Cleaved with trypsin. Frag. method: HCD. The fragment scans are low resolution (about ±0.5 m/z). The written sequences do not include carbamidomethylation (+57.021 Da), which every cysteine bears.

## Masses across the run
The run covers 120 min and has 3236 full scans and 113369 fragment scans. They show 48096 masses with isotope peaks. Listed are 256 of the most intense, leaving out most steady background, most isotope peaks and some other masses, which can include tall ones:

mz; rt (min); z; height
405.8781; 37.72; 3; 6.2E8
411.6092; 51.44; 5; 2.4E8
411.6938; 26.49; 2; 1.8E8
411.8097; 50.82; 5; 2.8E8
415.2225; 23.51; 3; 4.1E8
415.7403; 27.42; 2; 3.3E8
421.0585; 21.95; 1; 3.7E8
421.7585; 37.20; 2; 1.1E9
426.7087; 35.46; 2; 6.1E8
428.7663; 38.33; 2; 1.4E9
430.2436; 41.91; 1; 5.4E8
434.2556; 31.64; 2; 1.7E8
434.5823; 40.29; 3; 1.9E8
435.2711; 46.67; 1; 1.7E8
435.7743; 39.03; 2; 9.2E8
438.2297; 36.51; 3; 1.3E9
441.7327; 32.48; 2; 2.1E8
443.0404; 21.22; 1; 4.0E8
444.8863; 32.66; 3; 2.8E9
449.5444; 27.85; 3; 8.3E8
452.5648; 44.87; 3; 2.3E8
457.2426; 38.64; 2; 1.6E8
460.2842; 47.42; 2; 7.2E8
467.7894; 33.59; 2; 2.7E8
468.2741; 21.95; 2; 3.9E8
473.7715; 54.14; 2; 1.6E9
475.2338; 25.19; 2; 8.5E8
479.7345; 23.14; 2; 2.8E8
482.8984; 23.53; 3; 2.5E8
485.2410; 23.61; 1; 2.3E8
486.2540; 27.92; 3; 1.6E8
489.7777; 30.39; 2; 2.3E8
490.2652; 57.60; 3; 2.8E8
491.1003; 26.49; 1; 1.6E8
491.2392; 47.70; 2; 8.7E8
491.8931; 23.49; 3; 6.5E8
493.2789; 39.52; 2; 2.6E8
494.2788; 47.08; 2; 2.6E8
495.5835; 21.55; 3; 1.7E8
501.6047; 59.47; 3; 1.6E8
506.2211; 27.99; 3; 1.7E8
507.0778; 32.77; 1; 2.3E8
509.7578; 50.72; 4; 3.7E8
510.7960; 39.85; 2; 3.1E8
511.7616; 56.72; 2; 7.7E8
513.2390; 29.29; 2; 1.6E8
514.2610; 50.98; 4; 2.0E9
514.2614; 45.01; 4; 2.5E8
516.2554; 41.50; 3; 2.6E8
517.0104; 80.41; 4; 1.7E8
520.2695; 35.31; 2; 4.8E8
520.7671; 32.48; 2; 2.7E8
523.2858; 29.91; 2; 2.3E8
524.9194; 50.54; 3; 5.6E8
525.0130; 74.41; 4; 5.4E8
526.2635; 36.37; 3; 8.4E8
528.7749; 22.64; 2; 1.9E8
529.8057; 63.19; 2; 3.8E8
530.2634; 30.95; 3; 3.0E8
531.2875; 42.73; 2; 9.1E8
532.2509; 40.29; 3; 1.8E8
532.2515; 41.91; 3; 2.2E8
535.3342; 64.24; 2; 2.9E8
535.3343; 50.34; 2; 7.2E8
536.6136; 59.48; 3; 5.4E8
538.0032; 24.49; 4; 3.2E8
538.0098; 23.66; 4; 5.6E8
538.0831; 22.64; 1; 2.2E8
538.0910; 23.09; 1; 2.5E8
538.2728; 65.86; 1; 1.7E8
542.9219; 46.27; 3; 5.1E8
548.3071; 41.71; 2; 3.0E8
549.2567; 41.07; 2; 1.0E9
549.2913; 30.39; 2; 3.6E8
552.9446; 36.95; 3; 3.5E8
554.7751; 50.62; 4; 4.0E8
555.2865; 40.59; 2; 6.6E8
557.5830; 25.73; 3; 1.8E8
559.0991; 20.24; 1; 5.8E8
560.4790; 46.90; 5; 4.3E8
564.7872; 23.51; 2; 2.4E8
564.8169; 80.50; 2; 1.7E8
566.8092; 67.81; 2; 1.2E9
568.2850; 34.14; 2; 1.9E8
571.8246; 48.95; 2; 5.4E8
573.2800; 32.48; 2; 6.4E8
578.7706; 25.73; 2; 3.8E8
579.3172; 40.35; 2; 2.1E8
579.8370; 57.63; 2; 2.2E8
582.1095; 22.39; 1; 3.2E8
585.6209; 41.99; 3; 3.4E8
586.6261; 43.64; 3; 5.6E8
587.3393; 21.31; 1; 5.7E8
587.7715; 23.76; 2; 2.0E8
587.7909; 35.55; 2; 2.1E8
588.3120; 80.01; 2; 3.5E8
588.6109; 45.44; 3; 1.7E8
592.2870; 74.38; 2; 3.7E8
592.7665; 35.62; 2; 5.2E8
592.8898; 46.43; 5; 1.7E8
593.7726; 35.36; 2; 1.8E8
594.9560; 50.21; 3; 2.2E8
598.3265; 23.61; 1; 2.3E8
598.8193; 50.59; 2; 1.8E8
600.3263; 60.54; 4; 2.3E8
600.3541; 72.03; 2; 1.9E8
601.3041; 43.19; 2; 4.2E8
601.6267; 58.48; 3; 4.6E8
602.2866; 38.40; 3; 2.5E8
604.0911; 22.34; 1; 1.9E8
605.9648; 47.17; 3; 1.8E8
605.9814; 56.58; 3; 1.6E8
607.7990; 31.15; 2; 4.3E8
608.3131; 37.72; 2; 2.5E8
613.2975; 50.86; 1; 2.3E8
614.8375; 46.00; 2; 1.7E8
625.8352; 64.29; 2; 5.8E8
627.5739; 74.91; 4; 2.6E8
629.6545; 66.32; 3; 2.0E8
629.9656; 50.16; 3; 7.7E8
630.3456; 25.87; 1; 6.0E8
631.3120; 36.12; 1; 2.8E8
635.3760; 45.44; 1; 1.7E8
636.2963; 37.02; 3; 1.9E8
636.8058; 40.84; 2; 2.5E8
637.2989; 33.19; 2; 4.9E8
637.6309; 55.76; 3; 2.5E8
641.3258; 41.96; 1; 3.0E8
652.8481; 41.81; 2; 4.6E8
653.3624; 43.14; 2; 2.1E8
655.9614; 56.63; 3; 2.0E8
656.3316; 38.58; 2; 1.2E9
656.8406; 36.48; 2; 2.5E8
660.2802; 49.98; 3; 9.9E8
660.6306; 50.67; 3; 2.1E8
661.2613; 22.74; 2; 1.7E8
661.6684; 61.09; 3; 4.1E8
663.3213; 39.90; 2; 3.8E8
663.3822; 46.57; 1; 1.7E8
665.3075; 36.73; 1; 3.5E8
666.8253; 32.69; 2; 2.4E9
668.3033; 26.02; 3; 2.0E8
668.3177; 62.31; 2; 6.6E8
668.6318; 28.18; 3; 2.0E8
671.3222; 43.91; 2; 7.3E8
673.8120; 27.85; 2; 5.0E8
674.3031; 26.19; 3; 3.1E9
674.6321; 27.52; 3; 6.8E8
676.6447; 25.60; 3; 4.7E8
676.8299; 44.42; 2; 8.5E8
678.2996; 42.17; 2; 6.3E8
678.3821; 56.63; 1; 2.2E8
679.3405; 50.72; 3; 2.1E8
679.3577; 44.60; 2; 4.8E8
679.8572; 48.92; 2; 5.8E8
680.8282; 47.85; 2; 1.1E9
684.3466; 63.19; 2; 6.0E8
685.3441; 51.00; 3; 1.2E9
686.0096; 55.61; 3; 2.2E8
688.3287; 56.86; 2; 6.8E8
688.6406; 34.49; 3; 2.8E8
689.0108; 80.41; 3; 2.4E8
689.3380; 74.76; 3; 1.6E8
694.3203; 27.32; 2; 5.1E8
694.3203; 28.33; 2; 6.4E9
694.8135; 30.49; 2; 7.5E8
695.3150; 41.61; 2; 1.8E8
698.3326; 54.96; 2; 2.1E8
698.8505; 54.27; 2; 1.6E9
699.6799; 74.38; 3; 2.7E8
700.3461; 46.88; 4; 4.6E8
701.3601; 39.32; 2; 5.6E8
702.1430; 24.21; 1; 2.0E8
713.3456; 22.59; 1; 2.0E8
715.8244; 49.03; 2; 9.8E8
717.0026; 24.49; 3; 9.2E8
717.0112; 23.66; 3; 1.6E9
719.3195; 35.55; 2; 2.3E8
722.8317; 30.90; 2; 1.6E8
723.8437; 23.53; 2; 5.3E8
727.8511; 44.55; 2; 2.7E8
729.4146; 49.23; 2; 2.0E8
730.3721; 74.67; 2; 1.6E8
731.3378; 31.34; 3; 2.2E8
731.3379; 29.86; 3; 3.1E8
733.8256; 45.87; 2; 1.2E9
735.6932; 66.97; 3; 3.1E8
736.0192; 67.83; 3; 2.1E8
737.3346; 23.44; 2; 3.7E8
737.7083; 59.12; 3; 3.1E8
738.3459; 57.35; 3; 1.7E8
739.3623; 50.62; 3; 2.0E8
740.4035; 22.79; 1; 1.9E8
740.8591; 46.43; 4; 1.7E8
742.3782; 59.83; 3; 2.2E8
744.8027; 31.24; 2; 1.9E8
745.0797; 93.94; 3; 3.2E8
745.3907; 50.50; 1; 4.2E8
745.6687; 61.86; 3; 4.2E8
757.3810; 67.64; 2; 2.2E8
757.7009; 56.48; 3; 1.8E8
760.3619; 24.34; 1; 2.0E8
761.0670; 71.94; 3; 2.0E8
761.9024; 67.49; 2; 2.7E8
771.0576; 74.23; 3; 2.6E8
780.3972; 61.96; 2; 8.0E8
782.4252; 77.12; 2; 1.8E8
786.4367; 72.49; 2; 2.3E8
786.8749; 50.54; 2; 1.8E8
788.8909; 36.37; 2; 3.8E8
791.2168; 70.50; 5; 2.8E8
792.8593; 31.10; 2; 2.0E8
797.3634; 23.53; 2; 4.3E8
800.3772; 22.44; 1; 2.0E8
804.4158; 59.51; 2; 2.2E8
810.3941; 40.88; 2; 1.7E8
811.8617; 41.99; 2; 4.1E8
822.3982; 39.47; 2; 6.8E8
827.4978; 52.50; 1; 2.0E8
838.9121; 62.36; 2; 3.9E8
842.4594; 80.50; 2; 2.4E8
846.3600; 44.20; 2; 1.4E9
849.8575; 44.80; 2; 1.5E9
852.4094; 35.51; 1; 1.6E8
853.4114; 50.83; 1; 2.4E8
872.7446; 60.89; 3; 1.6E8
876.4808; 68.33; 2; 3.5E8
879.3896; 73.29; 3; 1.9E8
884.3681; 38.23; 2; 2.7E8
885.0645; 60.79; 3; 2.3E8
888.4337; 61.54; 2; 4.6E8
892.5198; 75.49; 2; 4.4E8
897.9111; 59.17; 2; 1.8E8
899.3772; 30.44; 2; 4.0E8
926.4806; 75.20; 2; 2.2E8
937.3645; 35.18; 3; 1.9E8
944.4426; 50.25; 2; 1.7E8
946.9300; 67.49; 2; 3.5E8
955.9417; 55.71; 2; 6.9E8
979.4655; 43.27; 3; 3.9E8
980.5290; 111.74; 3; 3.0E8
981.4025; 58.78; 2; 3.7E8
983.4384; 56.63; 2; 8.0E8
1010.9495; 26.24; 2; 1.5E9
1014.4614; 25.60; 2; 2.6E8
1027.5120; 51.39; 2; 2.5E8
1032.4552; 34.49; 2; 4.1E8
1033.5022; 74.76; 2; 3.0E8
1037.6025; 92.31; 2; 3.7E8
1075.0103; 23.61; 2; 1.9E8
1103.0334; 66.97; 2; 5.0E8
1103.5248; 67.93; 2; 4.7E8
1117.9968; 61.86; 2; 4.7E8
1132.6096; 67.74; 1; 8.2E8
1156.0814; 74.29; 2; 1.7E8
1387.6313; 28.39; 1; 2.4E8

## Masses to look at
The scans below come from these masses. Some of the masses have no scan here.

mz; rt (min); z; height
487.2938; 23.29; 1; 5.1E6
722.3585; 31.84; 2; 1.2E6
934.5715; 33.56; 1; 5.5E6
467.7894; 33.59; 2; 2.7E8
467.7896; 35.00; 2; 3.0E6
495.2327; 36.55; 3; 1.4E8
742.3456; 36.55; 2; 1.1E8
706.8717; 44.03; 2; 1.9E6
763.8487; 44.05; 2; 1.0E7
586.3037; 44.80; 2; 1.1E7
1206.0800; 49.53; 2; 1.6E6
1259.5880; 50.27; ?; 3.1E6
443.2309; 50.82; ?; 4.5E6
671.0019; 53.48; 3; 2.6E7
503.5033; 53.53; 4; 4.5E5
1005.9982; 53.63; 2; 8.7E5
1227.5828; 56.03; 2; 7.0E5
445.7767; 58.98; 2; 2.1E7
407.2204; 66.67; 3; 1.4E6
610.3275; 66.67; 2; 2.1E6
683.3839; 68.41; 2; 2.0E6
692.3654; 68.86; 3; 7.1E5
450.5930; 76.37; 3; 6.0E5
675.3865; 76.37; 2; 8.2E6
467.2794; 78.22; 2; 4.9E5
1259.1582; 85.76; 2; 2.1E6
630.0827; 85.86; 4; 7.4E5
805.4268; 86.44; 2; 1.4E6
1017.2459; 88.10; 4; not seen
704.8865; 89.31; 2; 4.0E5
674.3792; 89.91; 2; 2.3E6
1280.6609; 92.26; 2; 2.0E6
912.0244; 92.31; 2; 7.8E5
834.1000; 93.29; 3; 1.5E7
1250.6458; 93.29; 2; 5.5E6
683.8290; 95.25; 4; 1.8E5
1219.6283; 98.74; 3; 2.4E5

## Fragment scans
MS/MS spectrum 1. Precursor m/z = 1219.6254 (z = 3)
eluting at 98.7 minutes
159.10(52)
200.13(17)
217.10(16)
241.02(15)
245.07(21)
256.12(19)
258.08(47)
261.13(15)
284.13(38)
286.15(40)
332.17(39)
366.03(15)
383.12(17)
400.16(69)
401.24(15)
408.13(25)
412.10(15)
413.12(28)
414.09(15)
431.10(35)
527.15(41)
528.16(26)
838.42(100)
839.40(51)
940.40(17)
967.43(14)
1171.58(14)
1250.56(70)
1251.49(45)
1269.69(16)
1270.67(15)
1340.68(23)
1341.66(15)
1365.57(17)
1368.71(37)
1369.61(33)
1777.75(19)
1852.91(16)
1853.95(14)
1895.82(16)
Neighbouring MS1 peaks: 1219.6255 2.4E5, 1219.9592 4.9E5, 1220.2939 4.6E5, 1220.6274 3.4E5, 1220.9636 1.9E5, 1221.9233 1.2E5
Peptide matches:
#1 WVNLPEETLLRPAYVVPWQDPWEPFYVAGGK - 0.90
Annotation:
y3	261.13
y4	332.17
y5	431.10
y8	838.42
y9	967.43
y11	1250.56
y12	1365.57
b2	286.15
b3	400.16
y5-H2O	413.12
b3-NH3	383.12
a2	258.08
imm. W	159.10
b3+i	401.24
y8+i	839.40
y11+i	1251.49

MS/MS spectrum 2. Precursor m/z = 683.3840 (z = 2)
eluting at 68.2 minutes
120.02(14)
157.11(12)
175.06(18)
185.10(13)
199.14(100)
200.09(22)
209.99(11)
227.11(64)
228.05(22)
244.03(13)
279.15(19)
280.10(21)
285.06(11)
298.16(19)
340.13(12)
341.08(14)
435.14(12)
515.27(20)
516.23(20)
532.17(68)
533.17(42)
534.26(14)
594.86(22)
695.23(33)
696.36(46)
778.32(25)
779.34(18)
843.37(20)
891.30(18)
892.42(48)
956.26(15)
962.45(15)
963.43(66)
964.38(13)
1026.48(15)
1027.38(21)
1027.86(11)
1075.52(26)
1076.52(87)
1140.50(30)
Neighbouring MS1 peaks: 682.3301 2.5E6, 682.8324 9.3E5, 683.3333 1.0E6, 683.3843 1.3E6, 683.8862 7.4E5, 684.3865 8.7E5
Peptide matches:
#1 LIIALM[+15.9949]YPPYR - 0.99
Annotation:
y1	175.06
y3	435.14
y4	532.17
y5	695.23
y8	1026.48
b2	227.11
b3	340.13
y1-H2O	157.11
y4-NH3	515.27
a2	199.14

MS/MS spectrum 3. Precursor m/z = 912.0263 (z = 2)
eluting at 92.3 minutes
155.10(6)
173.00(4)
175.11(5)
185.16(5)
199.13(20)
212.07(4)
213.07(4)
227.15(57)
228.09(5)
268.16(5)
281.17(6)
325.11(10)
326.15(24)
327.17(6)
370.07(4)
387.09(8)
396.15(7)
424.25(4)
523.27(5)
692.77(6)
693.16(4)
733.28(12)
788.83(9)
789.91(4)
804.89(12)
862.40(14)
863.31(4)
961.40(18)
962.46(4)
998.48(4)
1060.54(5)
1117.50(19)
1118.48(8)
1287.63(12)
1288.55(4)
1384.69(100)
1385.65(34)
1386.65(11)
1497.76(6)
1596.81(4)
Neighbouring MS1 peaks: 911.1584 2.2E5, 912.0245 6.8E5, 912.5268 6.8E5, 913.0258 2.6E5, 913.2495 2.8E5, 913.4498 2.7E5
Peptide matches:
#1 LLVLPGLGVVEAFQPDR - 0.99
Annotation:
y1	175.11
y3	387.09
y6	733.28
y7	862.40
y8	961.40
y9	1060.54
y10	1117.50
y12	1287.63
y13	1384.69
y13^2	692.77
y14	1497.76
y15	1596.81
b2	227.15
b3	326.15
y3-NH3	370.07
a2	199.13
y7+i	863.31
y8+i	962.46
y10+i	1118.48
y12+i	1288.55
y13+i	1385.65

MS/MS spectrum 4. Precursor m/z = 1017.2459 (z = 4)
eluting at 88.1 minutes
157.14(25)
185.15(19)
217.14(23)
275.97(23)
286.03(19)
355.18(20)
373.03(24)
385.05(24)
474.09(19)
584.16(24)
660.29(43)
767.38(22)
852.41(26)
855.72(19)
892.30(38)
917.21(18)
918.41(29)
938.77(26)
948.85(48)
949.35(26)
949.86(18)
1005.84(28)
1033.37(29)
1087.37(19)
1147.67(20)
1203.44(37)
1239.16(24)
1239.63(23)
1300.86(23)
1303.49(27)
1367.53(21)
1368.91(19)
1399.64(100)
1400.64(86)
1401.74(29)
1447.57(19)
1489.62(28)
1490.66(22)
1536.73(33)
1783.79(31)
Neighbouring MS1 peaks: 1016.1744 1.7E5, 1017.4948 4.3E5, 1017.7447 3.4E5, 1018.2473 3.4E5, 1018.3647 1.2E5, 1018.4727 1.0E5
Peptide matches:
#1 ALSQTTISWTPFQESSEYIISCHPVGIDEEPLQFR - 0.90
Annotation:
y5	660.29
y7	918.41
y8	1033.37
y10	1203.44
y12	1399.64
y13	1536.73
y15	1783.79
y15^2	892.30
y16^2	948.85
y17^2	1005.84
y18^2	1087.37
y22^2	1303.49
y23^2	1367.53
y25^2	1489.62
b2	185.15
b6-H2O	584.16
y12+i	1400.64

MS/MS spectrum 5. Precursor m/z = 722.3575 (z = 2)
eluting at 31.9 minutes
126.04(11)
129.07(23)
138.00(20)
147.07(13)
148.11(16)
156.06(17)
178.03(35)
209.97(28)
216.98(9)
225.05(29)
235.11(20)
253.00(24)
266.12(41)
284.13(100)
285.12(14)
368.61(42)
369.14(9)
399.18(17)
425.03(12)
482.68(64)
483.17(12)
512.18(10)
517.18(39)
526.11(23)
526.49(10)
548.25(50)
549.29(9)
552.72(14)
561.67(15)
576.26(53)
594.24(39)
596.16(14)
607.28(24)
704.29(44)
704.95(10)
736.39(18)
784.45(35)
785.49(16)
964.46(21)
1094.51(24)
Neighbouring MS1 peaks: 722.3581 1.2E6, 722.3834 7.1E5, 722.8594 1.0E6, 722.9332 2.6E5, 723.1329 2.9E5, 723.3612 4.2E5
Peptide matches:
#1 IRISHELDSASSE - 0.99
Annotation:
y1	148.11
y2	235.11
b5	607.28
b6	736.39
b6^2	368.61
b8	964.46
b8^2	482.68
b9^2	526.49
y2-H2O	216.98
b2-NH3	253.00

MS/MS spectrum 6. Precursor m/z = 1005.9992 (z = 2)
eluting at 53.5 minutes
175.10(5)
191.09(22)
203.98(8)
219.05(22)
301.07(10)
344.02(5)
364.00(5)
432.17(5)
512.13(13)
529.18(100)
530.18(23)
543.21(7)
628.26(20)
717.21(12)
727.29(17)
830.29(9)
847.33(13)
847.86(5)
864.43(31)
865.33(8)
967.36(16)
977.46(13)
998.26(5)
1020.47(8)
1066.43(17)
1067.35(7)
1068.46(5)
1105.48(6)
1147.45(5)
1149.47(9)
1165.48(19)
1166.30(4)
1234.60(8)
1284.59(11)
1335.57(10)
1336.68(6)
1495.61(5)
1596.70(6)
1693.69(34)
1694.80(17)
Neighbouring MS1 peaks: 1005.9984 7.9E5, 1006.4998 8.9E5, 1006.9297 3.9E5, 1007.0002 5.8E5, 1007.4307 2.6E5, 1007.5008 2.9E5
Peptide matches:
#1 AFVPTCTEQIHVVPPCR - 0.99
Annotation:
y1	175.10
y3	432.17
y4	529.18
y5	628.26
y6	727.29
y7	864.43
y8	977.46
y9	1105.48
y10	1234.60
y11	1335.57
y12	1495.61
y13	1596.70
y14	1693.69
y14^2	847.86
b2	219.05
b10	1147.45
b11	1284.59
y4-NH3	512.13
b3-NH3	301.07
a2	191.09
y4+i	530.18
y7+i	865.33
y11+i	1336.68
y14+i	1694.80

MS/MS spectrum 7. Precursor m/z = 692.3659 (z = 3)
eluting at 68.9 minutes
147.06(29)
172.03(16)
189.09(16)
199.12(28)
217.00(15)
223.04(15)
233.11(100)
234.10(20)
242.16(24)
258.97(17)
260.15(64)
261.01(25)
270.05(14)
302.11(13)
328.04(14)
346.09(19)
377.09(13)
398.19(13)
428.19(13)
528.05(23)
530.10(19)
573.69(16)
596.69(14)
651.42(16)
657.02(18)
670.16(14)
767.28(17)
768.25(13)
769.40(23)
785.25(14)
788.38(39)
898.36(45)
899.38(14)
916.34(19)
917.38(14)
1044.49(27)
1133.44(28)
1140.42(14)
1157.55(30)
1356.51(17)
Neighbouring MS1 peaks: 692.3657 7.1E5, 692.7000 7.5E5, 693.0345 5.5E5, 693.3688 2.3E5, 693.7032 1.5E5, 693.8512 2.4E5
Peptide matches:
#1 FLQASEELLQQHYIDLK - 0.99
Annotation:
y1	147.06
y2	260.15
y5	651.42
y6	788.38
y7	916.34
y8	1044.49
y9	1157.55
y2-H2O	242.16
b13-H2O^2	785.25
a2	233.11

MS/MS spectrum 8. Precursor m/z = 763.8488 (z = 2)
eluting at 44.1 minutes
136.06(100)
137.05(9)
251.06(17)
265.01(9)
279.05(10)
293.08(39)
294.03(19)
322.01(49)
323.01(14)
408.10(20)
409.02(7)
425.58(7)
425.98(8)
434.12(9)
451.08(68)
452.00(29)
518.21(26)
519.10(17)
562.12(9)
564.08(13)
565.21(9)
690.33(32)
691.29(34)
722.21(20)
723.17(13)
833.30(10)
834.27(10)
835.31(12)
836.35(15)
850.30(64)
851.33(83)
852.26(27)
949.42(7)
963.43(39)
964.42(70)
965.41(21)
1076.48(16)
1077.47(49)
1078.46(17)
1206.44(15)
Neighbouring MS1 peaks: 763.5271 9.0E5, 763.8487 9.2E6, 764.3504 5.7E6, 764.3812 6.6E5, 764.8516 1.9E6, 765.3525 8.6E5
Peptide matches:
#1 [+43.0058]-DYELLCGDNTRK - 0.65
Annotation:
y4	518.21
y6	690.33
y7	850.30
y7^2	425.98
y8	963.43
y9	1076.48
b2	322.01
b3	451.08
b4	564.08
y7-NH3	833.30
b10-H2O	1206.44
imm. Y	136.06

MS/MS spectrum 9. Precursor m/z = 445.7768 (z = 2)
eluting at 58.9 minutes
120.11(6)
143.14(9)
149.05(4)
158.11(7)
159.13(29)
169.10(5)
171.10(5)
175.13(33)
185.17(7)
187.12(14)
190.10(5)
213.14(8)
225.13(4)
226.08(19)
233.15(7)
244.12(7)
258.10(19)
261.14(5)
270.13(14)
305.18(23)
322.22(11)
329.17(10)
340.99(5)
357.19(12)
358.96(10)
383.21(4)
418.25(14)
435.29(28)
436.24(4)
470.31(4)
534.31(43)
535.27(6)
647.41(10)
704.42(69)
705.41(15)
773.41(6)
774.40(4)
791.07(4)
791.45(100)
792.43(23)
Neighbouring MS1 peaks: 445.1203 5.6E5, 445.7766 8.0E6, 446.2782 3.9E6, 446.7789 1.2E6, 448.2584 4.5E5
Peptide matches:
#1 VSGLVLFR - 0.99
Annotation:
y1	175.13
y2	322.22
y3	435.29
y4	534.31
y5	647.41
y6	704.42
y7	791.45
b2	187.12
b3	244.12
b4	357.19
y1-NH3	158.11
y2-NH3	305.18
y3-NH3	418.25
y7-H2O	773.41
b2-H2O	169.10
b3-H2O	226.08
a2	159.13
a4	329.17
imm. F	120.11
y3+i	436.24
y4+i	535.27
y6+i	705.41
y7+i	792.43

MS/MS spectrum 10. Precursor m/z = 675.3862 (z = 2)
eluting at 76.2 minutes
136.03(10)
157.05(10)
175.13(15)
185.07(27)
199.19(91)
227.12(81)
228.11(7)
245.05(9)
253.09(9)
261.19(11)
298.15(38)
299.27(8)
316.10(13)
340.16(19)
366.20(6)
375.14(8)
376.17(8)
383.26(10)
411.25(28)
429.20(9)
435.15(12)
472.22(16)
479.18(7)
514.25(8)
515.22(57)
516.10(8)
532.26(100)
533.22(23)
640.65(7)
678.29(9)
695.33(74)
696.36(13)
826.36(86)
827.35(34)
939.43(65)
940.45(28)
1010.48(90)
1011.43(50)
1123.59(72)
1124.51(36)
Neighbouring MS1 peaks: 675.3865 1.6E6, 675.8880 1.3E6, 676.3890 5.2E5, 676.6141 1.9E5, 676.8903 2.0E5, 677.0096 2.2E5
Relative to scan 2, the neutral mass is about 16.00 Da lighter. Recurring here: that scan's b2, b3, y1, y3, y4 and y5. Moved by the same mass: scan 2's y8 to 1010.48.
Peptide matches:
#1 LIIALMYPPYR - 0.99
Annotation:
y1	175.13
y3	435.15
y4	532.26
y5	695.33
y6	826.36
y7	939.43
y8	1010.48
y9	1123.59
b2	227.12
b3	340.16
b4	411.25
y1-H2O	157.05
y4-H2O	514.25
y4-NH3	515.22
y5-NH3	678.29
a2	199.19
a4	383.26
imm. Y	136.03
y4-NH3+i	516.10
y4+i	533.22
y5+i	696.36
y6+i	827.35
y7+i	940.45
y8+i	1011.43
y9+i	1124.51

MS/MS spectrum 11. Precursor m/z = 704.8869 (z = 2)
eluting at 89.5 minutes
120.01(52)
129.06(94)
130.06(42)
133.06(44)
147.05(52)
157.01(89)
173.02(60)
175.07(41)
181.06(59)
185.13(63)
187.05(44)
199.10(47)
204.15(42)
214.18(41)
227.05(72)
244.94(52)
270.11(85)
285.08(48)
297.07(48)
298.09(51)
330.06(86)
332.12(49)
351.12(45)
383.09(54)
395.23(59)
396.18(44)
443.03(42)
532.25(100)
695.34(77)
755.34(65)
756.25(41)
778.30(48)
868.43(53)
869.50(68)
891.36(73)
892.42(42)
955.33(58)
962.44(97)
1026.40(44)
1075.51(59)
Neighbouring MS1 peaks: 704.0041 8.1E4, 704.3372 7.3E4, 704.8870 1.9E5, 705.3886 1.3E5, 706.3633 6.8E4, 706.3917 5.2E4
Relative to scan 2, the neutral mass is about 43.01 Da heavier. Shared peaks include scan 2's y1, y4, y5 and y8. Shifted by that mass: scan 2's b2 to 270.11, b3 to 383.09.
Peptide matches:
#1 [+43.0058]-LIIALM[+15.9949]YPPYR - 0.85
Annotation:
y1	175.07
y4	532.25
y5	695.34
y7	955.33
y8	1026.40
b1	157.01
b2	270.11
b3	383.09
a1	129.06

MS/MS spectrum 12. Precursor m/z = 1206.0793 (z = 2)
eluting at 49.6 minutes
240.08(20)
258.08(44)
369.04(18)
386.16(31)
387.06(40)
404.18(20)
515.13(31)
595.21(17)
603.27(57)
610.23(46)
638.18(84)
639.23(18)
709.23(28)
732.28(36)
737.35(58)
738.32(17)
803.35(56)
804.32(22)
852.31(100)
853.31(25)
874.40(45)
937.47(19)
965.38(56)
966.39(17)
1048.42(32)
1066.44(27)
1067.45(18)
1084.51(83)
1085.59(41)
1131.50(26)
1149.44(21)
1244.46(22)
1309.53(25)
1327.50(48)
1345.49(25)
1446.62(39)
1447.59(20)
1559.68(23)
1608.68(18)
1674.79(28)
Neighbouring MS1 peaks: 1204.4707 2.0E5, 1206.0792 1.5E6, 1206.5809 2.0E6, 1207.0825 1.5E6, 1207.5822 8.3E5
Peptide matches:
#1 SAVAGDHVDLTTCPLAAEAQQEK - 0.99
Annotation:
y3	404.18
y5	603.27
y6	732.28
y7	803.35
y8	874.40
y10	1084.51
y11	1244.46
y12	1345.49
y13	1446.62
y14	1559.68
y15	1674.79
b3	258.08
b5	386.16
b7	638.18
b8	737.35
b9	852.31
b10	965.38
b11	1066.44
b13	1327.50
b16	1608.68
b3-H2O	240.08
b11-H2O	1048.42
b12-H2O	1149.44
b13-H2O	1309.53
a7	610.23
a8	709.23
a10	937.47
b7+i	639.23
b8+i	738.32
y7+i	804.32
b9+i	853.31
b10+i	966.39
y10+i	1085.59
y13+i	1447.59

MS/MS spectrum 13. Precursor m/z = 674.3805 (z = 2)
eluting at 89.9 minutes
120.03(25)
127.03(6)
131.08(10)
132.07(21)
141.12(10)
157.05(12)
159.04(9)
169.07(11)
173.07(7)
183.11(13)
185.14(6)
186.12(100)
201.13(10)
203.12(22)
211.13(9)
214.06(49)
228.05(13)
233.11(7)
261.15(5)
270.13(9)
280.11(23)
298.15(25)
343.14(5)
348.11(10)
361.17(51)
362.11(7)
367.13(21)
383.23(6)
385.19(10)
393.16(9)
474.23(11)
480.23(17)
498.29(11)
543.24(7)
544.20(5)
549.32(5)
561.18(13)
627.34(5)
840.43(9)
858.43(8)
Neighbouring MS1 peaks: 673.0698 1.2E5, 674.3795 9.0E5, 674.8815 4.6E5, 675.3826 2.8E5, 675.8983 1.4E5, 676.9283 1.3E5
Peptide matches:
#1 NVFISPLSISSAL - 0.50
#2 NVFISPLSLSSAL - 0.50
Mass alone cannot separate the I and L versions.
Annotation under the best match:
y1	132.07
y2	203.12
b2	214.06
b3	361.17
b4	474.23
b5	561.18
b8	858.43
y2-H2O	185.14
b3-H2O	343.14
b5-H2O	543.24
b8-H2O	840.43
a2	186.12
imm. F	120.03
b3+i	362.11

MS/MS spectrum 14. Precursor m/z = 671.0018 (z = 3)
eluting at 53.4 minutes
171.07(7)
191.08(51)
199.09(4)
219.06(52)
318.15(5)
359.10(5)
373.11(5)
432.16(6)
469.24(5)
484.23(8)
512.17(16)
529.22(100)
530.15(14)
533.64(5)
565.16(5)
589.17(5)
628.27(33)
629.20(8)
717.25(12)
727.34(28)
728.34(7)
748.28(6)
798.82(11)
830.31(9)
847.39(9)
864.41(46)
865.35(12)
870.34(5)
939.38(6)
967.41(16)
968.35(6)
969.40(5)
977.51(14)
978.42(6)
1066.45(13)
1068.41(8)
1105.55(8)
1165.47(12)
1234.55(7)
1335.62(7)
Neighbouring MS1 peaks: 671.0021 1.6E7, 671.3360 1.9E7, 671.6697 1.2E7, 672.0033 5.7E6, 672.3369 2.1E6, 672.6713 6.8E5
Same neutral mass as scan 6, in a different charge state and at about the same time. Shared peaks include that scan's y4, y5, y6, y7, y8, y9, y10 and y11.
Peptide matches:
#1 AFVPTCTEQIHVVPPCR - 0.99
Annotation:
y3	432.16
y4	529.22
y5	628.27
y6	727.34
y7	864.41
y8	977.51
y9	1105.55
y10	1234.55
y11	1335.62
y12^2	748.28
y13^2	798.82
b2	219.06
b3	318.15
y4-NH3	512.17
a2	191.08
b15-H2O^2 or b15-NH3^2	830.31
y14^2 or y7-NH3	847.39
y4+i	530.15
y5+i	629.20
y6+i	728.34
y7+i	865.35
y8+i	978.42

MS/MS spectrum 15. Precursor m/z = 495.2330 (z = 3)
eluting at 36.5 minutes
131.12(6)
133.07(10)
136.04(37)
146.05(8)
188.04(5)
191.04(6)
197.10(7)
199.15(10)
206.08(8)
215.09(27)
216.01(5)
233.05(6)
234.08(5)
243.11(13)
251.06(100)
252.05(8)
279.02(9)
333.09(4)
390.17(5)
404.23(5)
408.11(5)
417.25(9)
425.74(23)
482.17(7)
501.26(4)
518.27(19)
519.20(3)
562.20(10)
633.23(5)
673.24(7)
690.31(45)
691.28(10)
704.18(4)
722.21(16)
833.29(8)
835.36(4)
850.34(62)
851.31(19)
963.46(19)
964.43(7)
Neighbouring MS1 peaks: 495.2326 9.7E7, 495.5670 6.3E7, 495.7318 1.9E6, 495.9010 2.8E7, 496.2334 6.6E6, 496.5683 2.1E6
Peptide matches:
#1 DYELLCGDNTRK - 0.99
Annotation:
y3	404.23
y4	518.27
y5	633.23
y6	690.31
y7	850.34
y7^2	425.74
y8	963.46
y8^2	482.17
b2	279.02
b3	408.11
y4-NH3	501.26
b3-H2O	390.17
a2	251.06
b7-H2O^2 or y7-NH3^2	417.25
b7-H2O or y7-NH3	833.29
imm. Y	136.04
y4+i	519.20
y6+i	691.28
y8+i	964.43

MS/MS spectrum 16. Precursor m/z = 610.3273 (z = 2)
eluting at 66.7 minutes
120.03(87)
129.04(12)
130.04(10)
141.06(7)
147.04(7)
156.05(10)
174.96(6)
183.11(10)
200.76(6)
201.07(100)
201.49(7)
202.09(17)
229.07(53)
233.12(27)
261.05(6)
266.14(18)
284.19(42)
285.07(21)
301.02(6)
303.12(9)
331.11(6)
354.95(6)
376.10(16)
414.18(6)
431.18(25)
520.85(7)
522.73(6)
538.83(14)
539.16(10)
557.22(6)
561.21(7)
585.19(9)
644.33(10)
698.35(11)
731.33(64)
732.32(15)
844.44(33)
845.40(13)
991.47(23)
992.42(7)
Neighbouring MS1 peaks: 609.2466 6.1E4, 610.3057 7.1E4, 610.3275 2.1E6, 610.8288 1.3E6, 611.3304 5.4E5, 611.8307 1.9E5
Peptide matches:
#1 DLFLSNVFHK - 0.99
Annotation:
y1	147.04
y2	284.19
y3	431.18
y5	644.33
y6	731.33
y7	844.44
y8	991.47
b2	229.07
b3	376.10
y1-H2O	129.04
y2-H2O	266.14
y3-NH3	414.18
a2	201.07
imm. F	120.03
y6+i	732.32
y7+i	845.40
y8+i	992.42

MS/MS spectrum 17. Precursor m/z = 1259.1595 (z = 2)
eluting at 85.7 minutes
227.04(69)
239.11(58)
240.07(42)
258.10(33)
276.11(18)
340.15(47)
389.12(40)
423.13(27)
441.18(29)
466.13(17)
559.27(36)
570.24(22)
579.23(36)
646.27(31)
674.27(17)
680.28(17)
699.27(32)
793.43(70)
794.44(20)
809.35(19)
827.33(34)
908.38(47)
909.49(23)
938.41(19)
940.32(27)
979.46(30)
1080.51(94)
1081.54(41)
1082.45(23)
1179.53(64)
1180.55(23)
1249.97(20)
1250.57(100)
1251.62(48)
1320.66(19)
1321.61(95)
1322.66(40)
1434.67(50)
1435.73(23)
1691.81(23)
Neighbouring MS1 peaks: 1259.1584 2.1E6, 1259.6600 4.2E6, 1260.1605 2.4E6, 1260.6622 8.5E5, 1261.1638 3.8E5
Peptide matches:
#1 QKPELTEEQLAAVTADFSGLLEK - 0.99
Annotation:
y2	276.11
y3	389.12
y5	559.27
y6	646.27
y7	793.43
y8	908.38
y9	979.46
y10	1080.51
y11	1179.53
y12	1250.57
y13	1321.61
y14	1434.67
y16	1691.81
y2-H2O	258.10
b2-H2O	239.11
b4-NH3	466.13
b5-NH3	579.23
b6-NH3	680.28
b7-NH3	809.35
b8-NH3	938.41
b12-H2O	1320.66
parent-H2O^2	1249.97
y7+i	794.44
y8+i	909.49
y10+i	1081.54
y11+i	1180.55
y12+i	1251.62
y13+i	1322.66
y14+i	1435.73

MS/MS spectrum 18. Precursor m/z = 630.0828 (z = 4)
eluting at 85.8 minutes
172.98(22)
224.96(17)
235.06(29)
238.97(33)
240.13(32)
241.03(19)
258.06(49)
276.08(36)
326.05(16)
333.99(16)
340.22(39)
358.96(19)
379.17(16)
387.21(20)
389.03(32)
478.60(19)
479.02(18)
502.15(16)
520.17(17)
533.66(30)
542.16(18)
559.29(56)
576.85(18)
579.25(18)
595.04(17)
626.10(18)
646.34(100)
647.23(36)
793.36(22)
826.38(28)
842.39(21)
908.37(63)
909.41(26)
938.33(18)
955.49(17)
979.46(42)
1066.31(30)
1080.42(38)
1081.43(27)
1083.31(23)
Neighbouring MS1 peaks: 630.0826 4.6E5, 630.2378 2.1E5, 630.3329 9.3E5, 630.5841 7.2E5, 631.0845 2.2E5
Same neutral mass as scan 17, in a different charge state and at about the same time. Shared peaks include scan 17's y2, y3, y5, y6, y7, y8, y9 and y10.
Peptide matches:
#1 QKPELTEEQLAAVTADFSGLLEK - 0.99
Annotation:
y2	276.08
y3	389.03
y4	502.15
y5	559.29
y6	646.34
y7	793.36
y8	908.37
y9	979.46
y10	1080.42
b7	826.38
b8	955.49
b9	1083.31
y2-H2O	258.06
b5-NH3	579.25
b8-NH3	938.33
a3	326.05
b9^2 or y5-NH3	542.16
y6+i	647.23
y8+i	909.41
y10+i	1081.43

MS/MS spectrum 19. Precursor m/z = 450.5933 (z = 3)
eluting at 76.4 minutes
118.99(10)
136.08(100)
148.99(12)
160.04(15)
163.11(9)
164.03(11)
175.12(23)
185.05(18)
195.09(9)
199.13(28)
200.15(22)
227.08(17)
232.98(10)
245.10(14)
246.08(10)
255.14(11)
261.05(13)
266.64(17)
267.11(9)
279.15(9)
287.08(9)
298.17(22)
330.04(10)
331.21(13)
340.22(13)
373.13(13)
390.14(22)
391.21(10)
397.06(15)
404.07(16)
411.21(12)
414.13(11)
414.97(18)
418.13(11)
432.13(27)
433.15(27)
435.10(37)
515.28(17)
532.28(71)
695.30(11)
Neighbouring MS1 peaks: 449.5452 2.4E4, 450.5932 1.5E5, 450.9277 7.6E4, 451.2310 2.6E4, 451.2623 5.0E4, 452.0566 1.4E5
Same neutral mass as scan 10, in a different charge state and at about the same time. The peaks in common include scan 10's b2, b3, b4, y1, y3, y4 and y5.
Peptide matches:
#1 LIIALMYPPYR - 0.99
Annotation:
y1	175.12
y3	435.10
y4	532.28
y4^2	266.64
y5	695.30
y6^2	414.13
b2	227.08
b3	340.22
b4	411.21
y3-NH3	418.13
a2	199.13
imm. Y	136.08

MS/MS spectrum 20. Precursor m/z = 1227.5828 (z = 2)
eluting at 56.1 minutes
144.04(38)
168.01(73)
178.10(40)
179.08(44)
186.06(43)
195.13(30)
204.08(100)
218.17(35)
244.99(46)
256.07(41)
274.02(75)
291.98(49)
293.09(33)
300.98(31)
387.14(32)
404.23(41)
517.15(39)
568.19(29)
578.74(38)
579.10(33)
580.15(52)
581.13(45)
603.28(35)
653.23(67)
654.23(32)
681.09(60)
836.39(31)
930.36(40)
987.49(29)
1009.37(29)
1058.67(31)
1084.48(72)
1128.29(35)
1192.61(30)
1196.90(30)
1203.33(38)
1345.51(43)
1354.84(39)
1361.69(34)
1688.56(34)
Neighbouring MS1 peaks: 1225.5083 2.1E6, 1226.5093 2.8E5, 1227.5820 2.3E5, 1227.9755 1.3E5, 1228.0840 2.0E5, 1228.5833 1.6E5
Peptide matches: no reliable match

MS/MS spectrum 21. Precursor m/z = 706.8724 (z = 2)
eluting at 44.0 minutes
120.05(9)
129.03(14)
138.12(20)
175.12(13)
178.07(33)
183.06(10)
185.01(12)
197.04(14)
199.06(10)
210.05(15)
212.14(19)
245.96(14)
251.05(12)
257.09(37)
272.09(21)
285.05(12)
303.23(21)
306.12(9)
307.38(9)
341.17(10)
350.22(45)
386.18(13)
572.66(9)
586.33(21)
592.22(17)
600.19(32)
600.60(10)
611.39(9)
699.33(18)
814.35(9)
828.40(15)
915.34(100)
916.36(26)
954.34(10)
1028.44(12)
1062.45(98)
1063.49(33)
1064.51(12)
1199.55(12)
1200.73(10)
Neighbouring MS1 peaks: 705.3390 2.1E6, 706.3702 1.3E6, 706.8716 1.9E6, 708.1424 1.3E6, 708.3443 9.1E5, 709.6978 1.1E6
Peptide matches:
#1 VLHFSEIAENPR with an M+1 precursor - 0.99
Annotation:
y1	175.12
y2	272.09
y3	386.18
y5	586.33
y6	699.33
y7	828.40
y8	915.34
y9	1062.45
y10	1199.55
y10^2	600.19
b3	350.22
y6-H2O^2	341.17
imm. F	120.05
y8+i	916.36
y9+i	1063.49
y10+i	1200.73

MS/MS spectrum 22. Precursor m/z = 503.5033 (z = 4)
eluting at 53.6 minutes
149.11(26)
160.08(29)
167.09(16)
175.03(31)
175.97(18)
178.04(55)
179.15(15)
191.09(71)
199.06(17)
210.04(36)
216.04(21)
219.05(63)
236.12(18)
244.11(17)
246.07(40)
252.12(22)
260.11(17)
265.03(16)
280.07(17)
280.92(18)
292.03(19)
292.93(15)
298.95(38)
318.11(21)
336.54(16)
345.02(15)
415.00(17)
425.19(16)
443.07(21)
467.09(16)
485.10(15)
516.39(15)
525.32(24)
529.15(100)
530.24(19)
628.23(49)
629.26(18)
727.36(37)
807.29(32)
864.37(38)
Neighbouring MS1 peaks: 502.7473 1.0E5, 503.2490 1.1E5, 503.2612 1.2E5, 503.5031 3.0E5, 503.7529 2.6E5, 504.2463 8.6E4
The same neutral mass as scan 6, in a different charge state and at about the same time. Recurring here: scan 6's b2, y1, y4, y5, y6 and y7.
Peptide matches:
#1 AFVPTCTEQIHVVPPCR - 0.99
Annotation:
y1	175.03
y4	529.15
y4^2	265.03
y5	628.23
y6	727.36
y7	864.37
b2	219.05
b3	318.11
a2	191.09
y4+i	530.24
y5+i	629.26

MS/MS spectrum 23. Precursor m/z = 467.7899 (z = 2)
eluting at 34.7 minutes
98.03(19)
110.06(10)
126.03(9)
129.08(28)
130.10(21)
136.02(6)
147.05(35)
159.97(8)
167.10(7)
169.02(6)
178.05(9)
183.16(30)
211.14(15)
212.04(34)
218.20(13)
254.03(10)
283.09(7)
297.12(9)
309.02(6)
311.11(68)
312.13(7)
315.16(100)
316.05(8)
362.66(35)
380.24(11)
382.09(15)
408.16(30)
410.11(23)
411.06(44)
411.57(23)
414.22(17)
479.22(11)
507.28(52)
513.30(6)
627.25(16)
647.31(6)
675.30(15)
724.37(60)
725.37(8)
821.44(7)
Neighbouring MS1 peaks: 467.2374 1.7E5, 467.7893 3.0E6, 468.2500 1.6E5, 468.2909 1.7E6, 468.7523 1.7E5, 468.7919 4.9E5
Peptide matches:
#1 IPPNVVPAK - 0.99
Annotation:
y1	147.05
y2	218.20
y3	315.16
y4	414.22
y5	513.30
y6	627.25
y7	724.37
y7^2	362.66
y8	821.44
y8^2	411.06
b2	211.14
y1-H2O	129.08
y3-H2O	297.12
a2	183.16
y7+i	725.37

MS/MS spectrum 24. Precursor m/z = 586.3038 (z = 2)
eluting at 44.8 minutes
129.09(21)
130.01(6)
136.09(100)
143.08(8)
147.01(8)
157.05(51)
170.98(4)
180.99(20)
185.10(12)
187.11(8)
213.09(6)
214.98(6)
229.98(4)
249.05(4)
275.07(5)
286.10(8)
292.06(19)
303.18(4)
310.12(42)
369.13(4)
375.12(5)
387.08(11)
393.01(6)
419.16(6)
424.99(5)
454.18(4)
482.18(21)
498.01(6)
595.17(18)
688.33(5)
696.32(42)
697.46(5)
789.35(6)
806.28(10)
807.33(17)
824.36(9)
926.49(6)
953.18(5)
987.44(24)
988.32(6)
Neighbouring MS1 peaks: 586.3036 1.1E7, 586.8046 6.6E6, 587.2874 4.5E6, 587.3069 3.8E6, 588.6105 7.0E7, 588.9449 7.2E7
Peptide matches:
#1 ALYQTLGDYK - 0.99
Annotation:
y1	147.01
y2	310.12
y4	482.18
y5	595.17
y6	696.32
y7	824.36
y8	987.44
b2	185.10
y1-H2O	129.09
y2-H2O	292.06
y7-H2O	806.28
y7-NH3	807.33
a2	157.05
imm. Y	136.09
y6+i	697.46
y8+i	988.32

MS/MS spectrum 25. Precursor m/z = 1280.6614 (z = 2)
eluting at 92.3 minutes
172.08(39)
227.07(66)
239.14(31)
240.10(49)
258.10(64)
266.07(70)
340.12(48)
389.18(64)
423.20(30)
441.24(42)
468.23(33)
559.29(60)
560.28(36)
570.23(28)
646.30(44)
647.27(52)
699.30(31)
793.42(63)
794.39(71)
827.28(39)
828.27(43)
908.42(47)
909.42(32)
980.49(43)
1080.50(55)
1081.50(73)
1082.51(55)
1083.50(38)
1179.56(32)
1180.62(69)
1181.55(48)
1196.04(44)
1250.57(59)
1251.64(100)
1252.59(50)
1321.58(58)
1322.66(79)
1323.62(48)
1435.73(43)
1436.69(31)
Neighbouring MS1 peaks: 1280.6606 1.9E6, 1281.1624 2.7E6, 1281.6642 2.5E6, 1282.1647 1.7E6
Peptide matches: no reliable match

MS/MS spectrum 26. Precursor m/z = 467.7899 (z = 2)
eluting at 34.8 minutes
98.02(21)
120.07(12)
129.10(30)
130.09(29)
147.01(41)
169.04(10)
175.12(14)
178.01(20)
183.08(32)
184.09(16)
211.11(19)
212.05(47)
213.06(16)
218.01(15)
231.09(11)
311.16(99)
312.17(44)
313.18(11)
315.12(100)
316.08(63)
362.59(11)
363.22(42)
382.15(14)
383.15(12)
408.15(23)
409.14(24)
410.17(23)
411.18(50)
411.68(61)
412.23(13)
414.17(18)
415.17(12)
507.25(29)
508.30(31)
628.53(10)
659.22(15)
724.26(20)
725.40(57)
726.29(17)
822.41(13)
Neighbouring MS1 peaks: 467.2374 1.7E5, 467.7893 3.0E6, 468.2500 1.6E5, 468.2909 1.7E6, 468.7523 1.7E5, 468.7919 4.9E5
The same precursor as scan 23 and at about the same time. Recurring here: that scan's b2, y1, y2, y3, y4 and y7.
Peptide matches:
#1 IPPNVVPAK - 0.99
Annotation:
y1	147.01
y2	218.01
y3	315.12
y4	414.17
y7	724.26
y7^2	363.22
y8^2	411.68
b2	211.11
y1-H2O	129.10
a2	183.08

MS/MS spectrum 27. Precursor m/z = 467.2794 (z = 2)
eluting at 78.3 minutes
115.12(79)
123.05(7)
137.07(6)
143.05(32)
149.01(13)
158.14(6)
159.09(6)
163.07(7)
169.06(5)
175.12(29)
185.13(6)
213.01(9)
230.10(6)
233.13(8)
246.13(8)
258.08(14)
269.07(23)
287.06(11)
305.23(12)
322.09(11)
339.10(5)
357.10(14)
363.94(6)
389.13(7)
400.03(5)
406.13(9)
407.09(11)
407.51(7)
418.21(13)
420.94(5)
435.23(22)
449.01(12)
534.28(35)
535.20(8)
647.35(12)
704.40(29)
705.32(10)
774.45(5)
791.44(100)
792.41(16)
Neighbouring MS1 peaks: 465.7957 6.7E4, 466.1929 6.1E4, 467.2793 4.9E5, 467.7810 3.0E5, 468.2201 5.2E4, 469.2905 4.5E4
Against scan 9, the neutral mass is about 43.01 Da heavier. Recurring here: that scan's y1, y2, y3, y4, y5, y6 and y7. Shifted by that mass: that scan's b2 to 230.10, b3 to 287.06, b4 to 400.03.
Peptide matches:
#1 [+43.0058]-VSGLVLFR - 0.85
Annotation:
y1	175.12
y2	322.09
y3	435.23
y4	534.28
y5	647.35
y6	704.40
y7	791.44
b1	143.05
b2	230.10
b3	287.06
b4	400.03
y1-NH3	158.14
y3-NH3	418.21
y7-NH3	774.45
b2-NH3	213.01
b3-H2O	269.07
a1	115.12
y4+i	535.20
y6+i	705.32
y7+i	792.41

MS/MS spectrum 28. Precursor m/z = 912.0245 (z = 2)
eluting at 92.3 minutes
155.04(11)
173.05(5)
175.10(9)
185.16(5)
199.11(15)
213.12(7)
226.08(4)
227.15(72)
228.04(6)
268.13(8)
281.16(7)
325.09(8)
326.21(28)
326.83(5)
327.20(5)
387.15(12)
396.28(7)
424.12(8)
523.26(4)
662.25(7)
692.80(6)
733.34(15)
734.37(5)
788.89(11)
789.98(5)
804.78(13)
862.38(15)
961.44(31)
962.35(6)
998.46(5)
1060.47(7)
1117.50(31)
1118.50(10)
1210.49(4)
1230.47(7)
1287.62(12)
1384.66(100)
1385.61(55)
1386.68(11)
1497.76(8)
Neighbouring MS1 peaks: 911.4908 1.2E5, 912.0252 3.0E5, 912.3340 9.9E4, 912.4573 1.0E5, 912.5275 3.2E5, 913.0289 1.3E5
Same precursor as scan 3 and at about the same time. Shared peaks include scan 3's y7, y8, y9, y10, y12, y13, y13^2 and y14.
Peptide matches:
#1 LLVLPGLGVVEAFQPDR - 0.99
Annotation:
y1	175.10
y3	387.15
y5	662.25
y6	733.34
y7	862.38
y8	961.44
y9	1060.47
y10	1117.50
y11	1230.47
y12	1287.62
y13	1384.66
y13^2	692.80
y14	1497.76
b2	227.15
b3	326.21
a2	199.11
y6+i	734.37
y8+i	962.35
y10+i	1118.50
y13+i	1385.61

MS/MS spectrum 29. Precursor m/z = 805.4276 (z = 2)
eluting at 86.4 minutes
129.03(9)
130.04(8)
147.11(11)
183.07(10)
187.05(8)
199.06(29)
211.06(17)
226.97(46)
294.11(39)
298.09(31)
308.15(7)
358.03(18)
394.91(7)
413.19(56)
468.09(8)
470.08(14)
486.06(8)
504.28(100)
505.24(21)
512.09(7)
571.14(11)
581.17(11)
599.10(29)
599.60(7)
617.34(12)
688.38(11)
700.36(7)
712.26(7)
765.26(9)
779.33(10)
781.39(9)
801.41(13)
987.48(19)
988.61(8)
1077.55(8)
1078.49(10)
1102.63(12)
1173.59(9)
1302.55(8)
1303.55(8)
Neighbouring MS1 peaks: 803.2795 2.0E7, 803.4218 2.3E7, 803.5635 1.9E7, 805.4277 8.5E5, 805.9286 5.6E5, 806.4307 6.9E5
Peptide matches:
#1 [-17.0265]-QVPEADGELALPLFK - 0.99
Annotation:
y1	147.11
y2	294.11
y4	504.28
y5	617.34
y6	688.38
y7	801.41
y9	987.48
y10	1102.63
y11	1173.59
y12	1302.55
y13^2	700.36
b2	211.06
b3	308.15
y1-H2O	129.03
a2	183.07
a11	1078.49
y4+i	505.24
y9+i	988.61
y12+i	1303.55

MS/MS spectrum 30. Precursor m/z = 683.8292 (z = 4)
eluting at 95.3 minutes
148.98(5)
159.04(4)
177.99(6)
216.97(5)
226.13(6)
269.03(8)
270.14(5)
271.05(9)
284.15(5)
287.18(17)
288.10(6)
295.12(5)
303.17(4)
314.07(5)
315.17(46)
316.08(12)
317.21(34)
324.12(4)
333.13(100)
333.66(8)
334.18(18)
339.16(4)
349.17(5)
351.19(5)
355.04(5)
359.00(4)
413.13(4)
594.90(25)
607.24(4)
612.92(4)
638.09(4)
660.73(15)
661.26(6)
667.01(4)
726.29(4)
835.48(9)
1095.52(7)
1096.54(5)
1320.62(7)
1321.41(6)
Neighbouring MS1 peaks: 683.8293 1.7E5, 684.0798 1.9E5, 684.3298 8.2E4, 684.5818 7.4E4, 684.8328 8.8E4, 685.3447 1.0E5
Peptide matches:
#1 GQDGDFVSCIFSVPQLFDLHWHK - 0.60
Annotation:
y4	607.24
y6	835.48
y8	1095.52
y10	1320.62
y10^2	660.73
imm. W	159.04
y8+i	1096.54

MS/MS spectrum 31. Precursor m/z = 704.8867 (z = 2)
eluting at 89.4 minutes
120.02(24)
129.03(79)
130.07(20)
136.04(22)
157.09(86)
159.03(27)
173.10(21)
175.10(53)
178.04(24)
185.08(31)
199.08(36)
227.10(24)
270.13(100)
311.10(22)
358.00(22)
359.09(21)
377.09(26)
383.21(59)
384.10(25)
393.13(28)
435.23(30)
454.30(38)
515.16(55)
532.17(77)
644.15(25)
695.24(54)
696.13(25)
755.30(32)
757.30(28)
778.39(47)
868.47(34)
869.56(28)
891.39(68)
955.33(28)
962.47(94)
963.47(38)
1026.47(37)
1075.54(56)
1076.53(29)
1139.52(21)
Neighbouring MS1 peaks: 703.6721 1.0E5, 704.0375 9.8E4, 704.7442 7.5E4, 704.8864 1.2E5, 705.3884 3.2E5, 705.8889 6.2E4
Same precursor as scan 11 and at about the same time. Recurring here: that scan's b1, b2, b3, y1, y4, y5, y7 and y8.
Peptide matches:
#1 [+43.0058]-LIIALM[+15.9949]YPPYR - 0.90
Annotation:
y1	175.10
y3	435.23
y4	532.17
y5	695.24
y7	955.33
y8	1026.47
y9	1139.52
b1	157.09
b2	270.13
b3	383.21
b4	454.30
a1	129.03
imm. Y	136.04

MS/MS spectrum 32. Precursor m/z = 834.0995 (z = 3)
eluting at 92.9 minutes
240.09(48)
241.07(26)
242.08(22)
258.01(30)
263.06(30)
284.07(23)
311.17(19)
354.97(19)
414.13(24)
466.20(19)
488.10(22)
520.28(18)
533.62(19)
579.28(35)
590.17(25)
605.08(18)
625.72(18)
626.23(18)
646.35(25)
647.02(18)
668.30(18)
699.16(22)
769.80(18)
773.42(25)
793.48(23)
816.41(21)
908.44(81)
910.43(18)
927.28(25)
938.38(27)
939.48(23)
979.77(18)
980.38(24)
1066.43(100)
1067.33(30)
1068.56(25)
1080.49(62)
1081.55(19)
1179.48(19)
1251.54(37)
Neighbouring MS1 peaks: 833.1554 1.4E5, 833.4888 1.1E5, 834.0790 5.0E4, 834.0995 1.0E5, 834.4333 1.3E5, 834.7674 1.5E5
Relative to scan 18, this peptide measures about 17.03 Da lighter. Shared peaks include that scan's y6, y7, y8 and y10. Shifted by that mass: scan 18's b8 to 938.38, b9 to 1066.43.
Peptide matches:
#1 [-17.0265]-QKPELTEEQLAAVTADFSGLLEK - 0.99
Annotation:
y6	646.35
y7	793.48
y8	908.44
y10	1080.49
b2	240.09
b4	466.20
b5	579.28
b8	938.38
b9	1066.43
a8	910.43
y11^2 or b10^2	590.17
y12^2 or b11^2	625.72
b10 or y11	1179.48
b9+i	1067.33
y10+i	1081.55

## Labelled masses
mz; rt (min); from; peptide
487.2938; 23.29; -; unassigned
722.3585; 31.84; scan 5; IRISHELDSASSE
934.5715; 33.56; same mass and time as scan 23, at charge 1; IPPNVVPAK
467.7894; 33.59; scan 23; IPPNVVPAK
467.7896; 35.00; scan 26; IPPNVVPAK
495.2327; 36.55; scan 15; DYELLCGDNTRK
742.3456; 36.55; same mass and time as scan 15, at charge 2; DYELLCGDNTRK
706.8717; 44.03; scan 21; VLHFSEIAENPR with an M+1 precursor
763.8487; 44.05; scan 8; [+43.0058]-DYELLCGDNTRK (uncertain)
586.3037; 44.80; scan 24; ALYQTLGDYK
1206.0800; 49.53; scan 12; SAVAGDHVDLTTCPLAAEAQQEK
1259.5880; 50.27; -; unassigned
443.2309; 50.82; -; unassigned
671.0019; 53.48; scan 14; AFVPTCTEQIHVVPPCR
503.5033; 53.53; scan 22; AFVPTCTEQIHVVPPCR
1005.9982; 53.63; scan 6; AFVPTCTEQIHVVPPCR
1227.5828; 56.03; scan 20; unassigned
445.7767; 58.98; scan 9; VSGLVLFR
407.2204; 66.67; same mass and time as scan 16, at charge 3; DLFLSNVFHK
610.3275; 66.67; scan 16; DLFLSNVFHK
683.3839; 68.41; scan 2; LIIALM[+15.9949]YPPYR
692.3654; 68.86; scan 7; FLQASEELLQQHYIDLK
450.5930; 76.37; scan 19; LIIALMYPPYR
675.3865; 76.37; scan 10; LIIALMYPPYR
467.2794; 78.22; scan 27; [+43.0058]-VSGLVLFR
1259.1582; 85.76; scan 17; QKPELTEEQLAAVTADFSGLLEK
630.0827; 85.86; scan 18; QKPELTEEQLAAVTADFSGLLEK
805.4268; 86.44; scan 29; [-17.0265]-QVPEADGELALPLFK
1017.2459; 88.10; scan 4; ALSQTTISWTPFQESSEYIISCHPVGIDEEPLQFR
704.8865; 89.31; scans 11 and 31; [+43.0058]-LIIALM[+15.9949]YPPYR
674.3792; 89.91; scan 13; NVFISPLSISSAL (I or L uncertain)
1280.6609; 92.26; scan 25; unassigned
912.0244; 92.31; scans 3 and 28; LLVLPGLGVVEAFQPDR
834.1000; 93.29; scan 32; [-17.0265]-QKPELTEEQLAAVTADFSGLLEK
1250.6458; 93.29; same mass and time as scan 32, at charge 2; [-17.0265]-QKPELTEEQLAAVTADFSGLLEK
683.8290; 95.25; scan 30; GQDGDFVSCIFSVPQLFDLHWHK (uncertain)
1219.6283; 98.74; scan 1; WVNLPEETLLRPAYVVPWQDPWEPFYVAGGK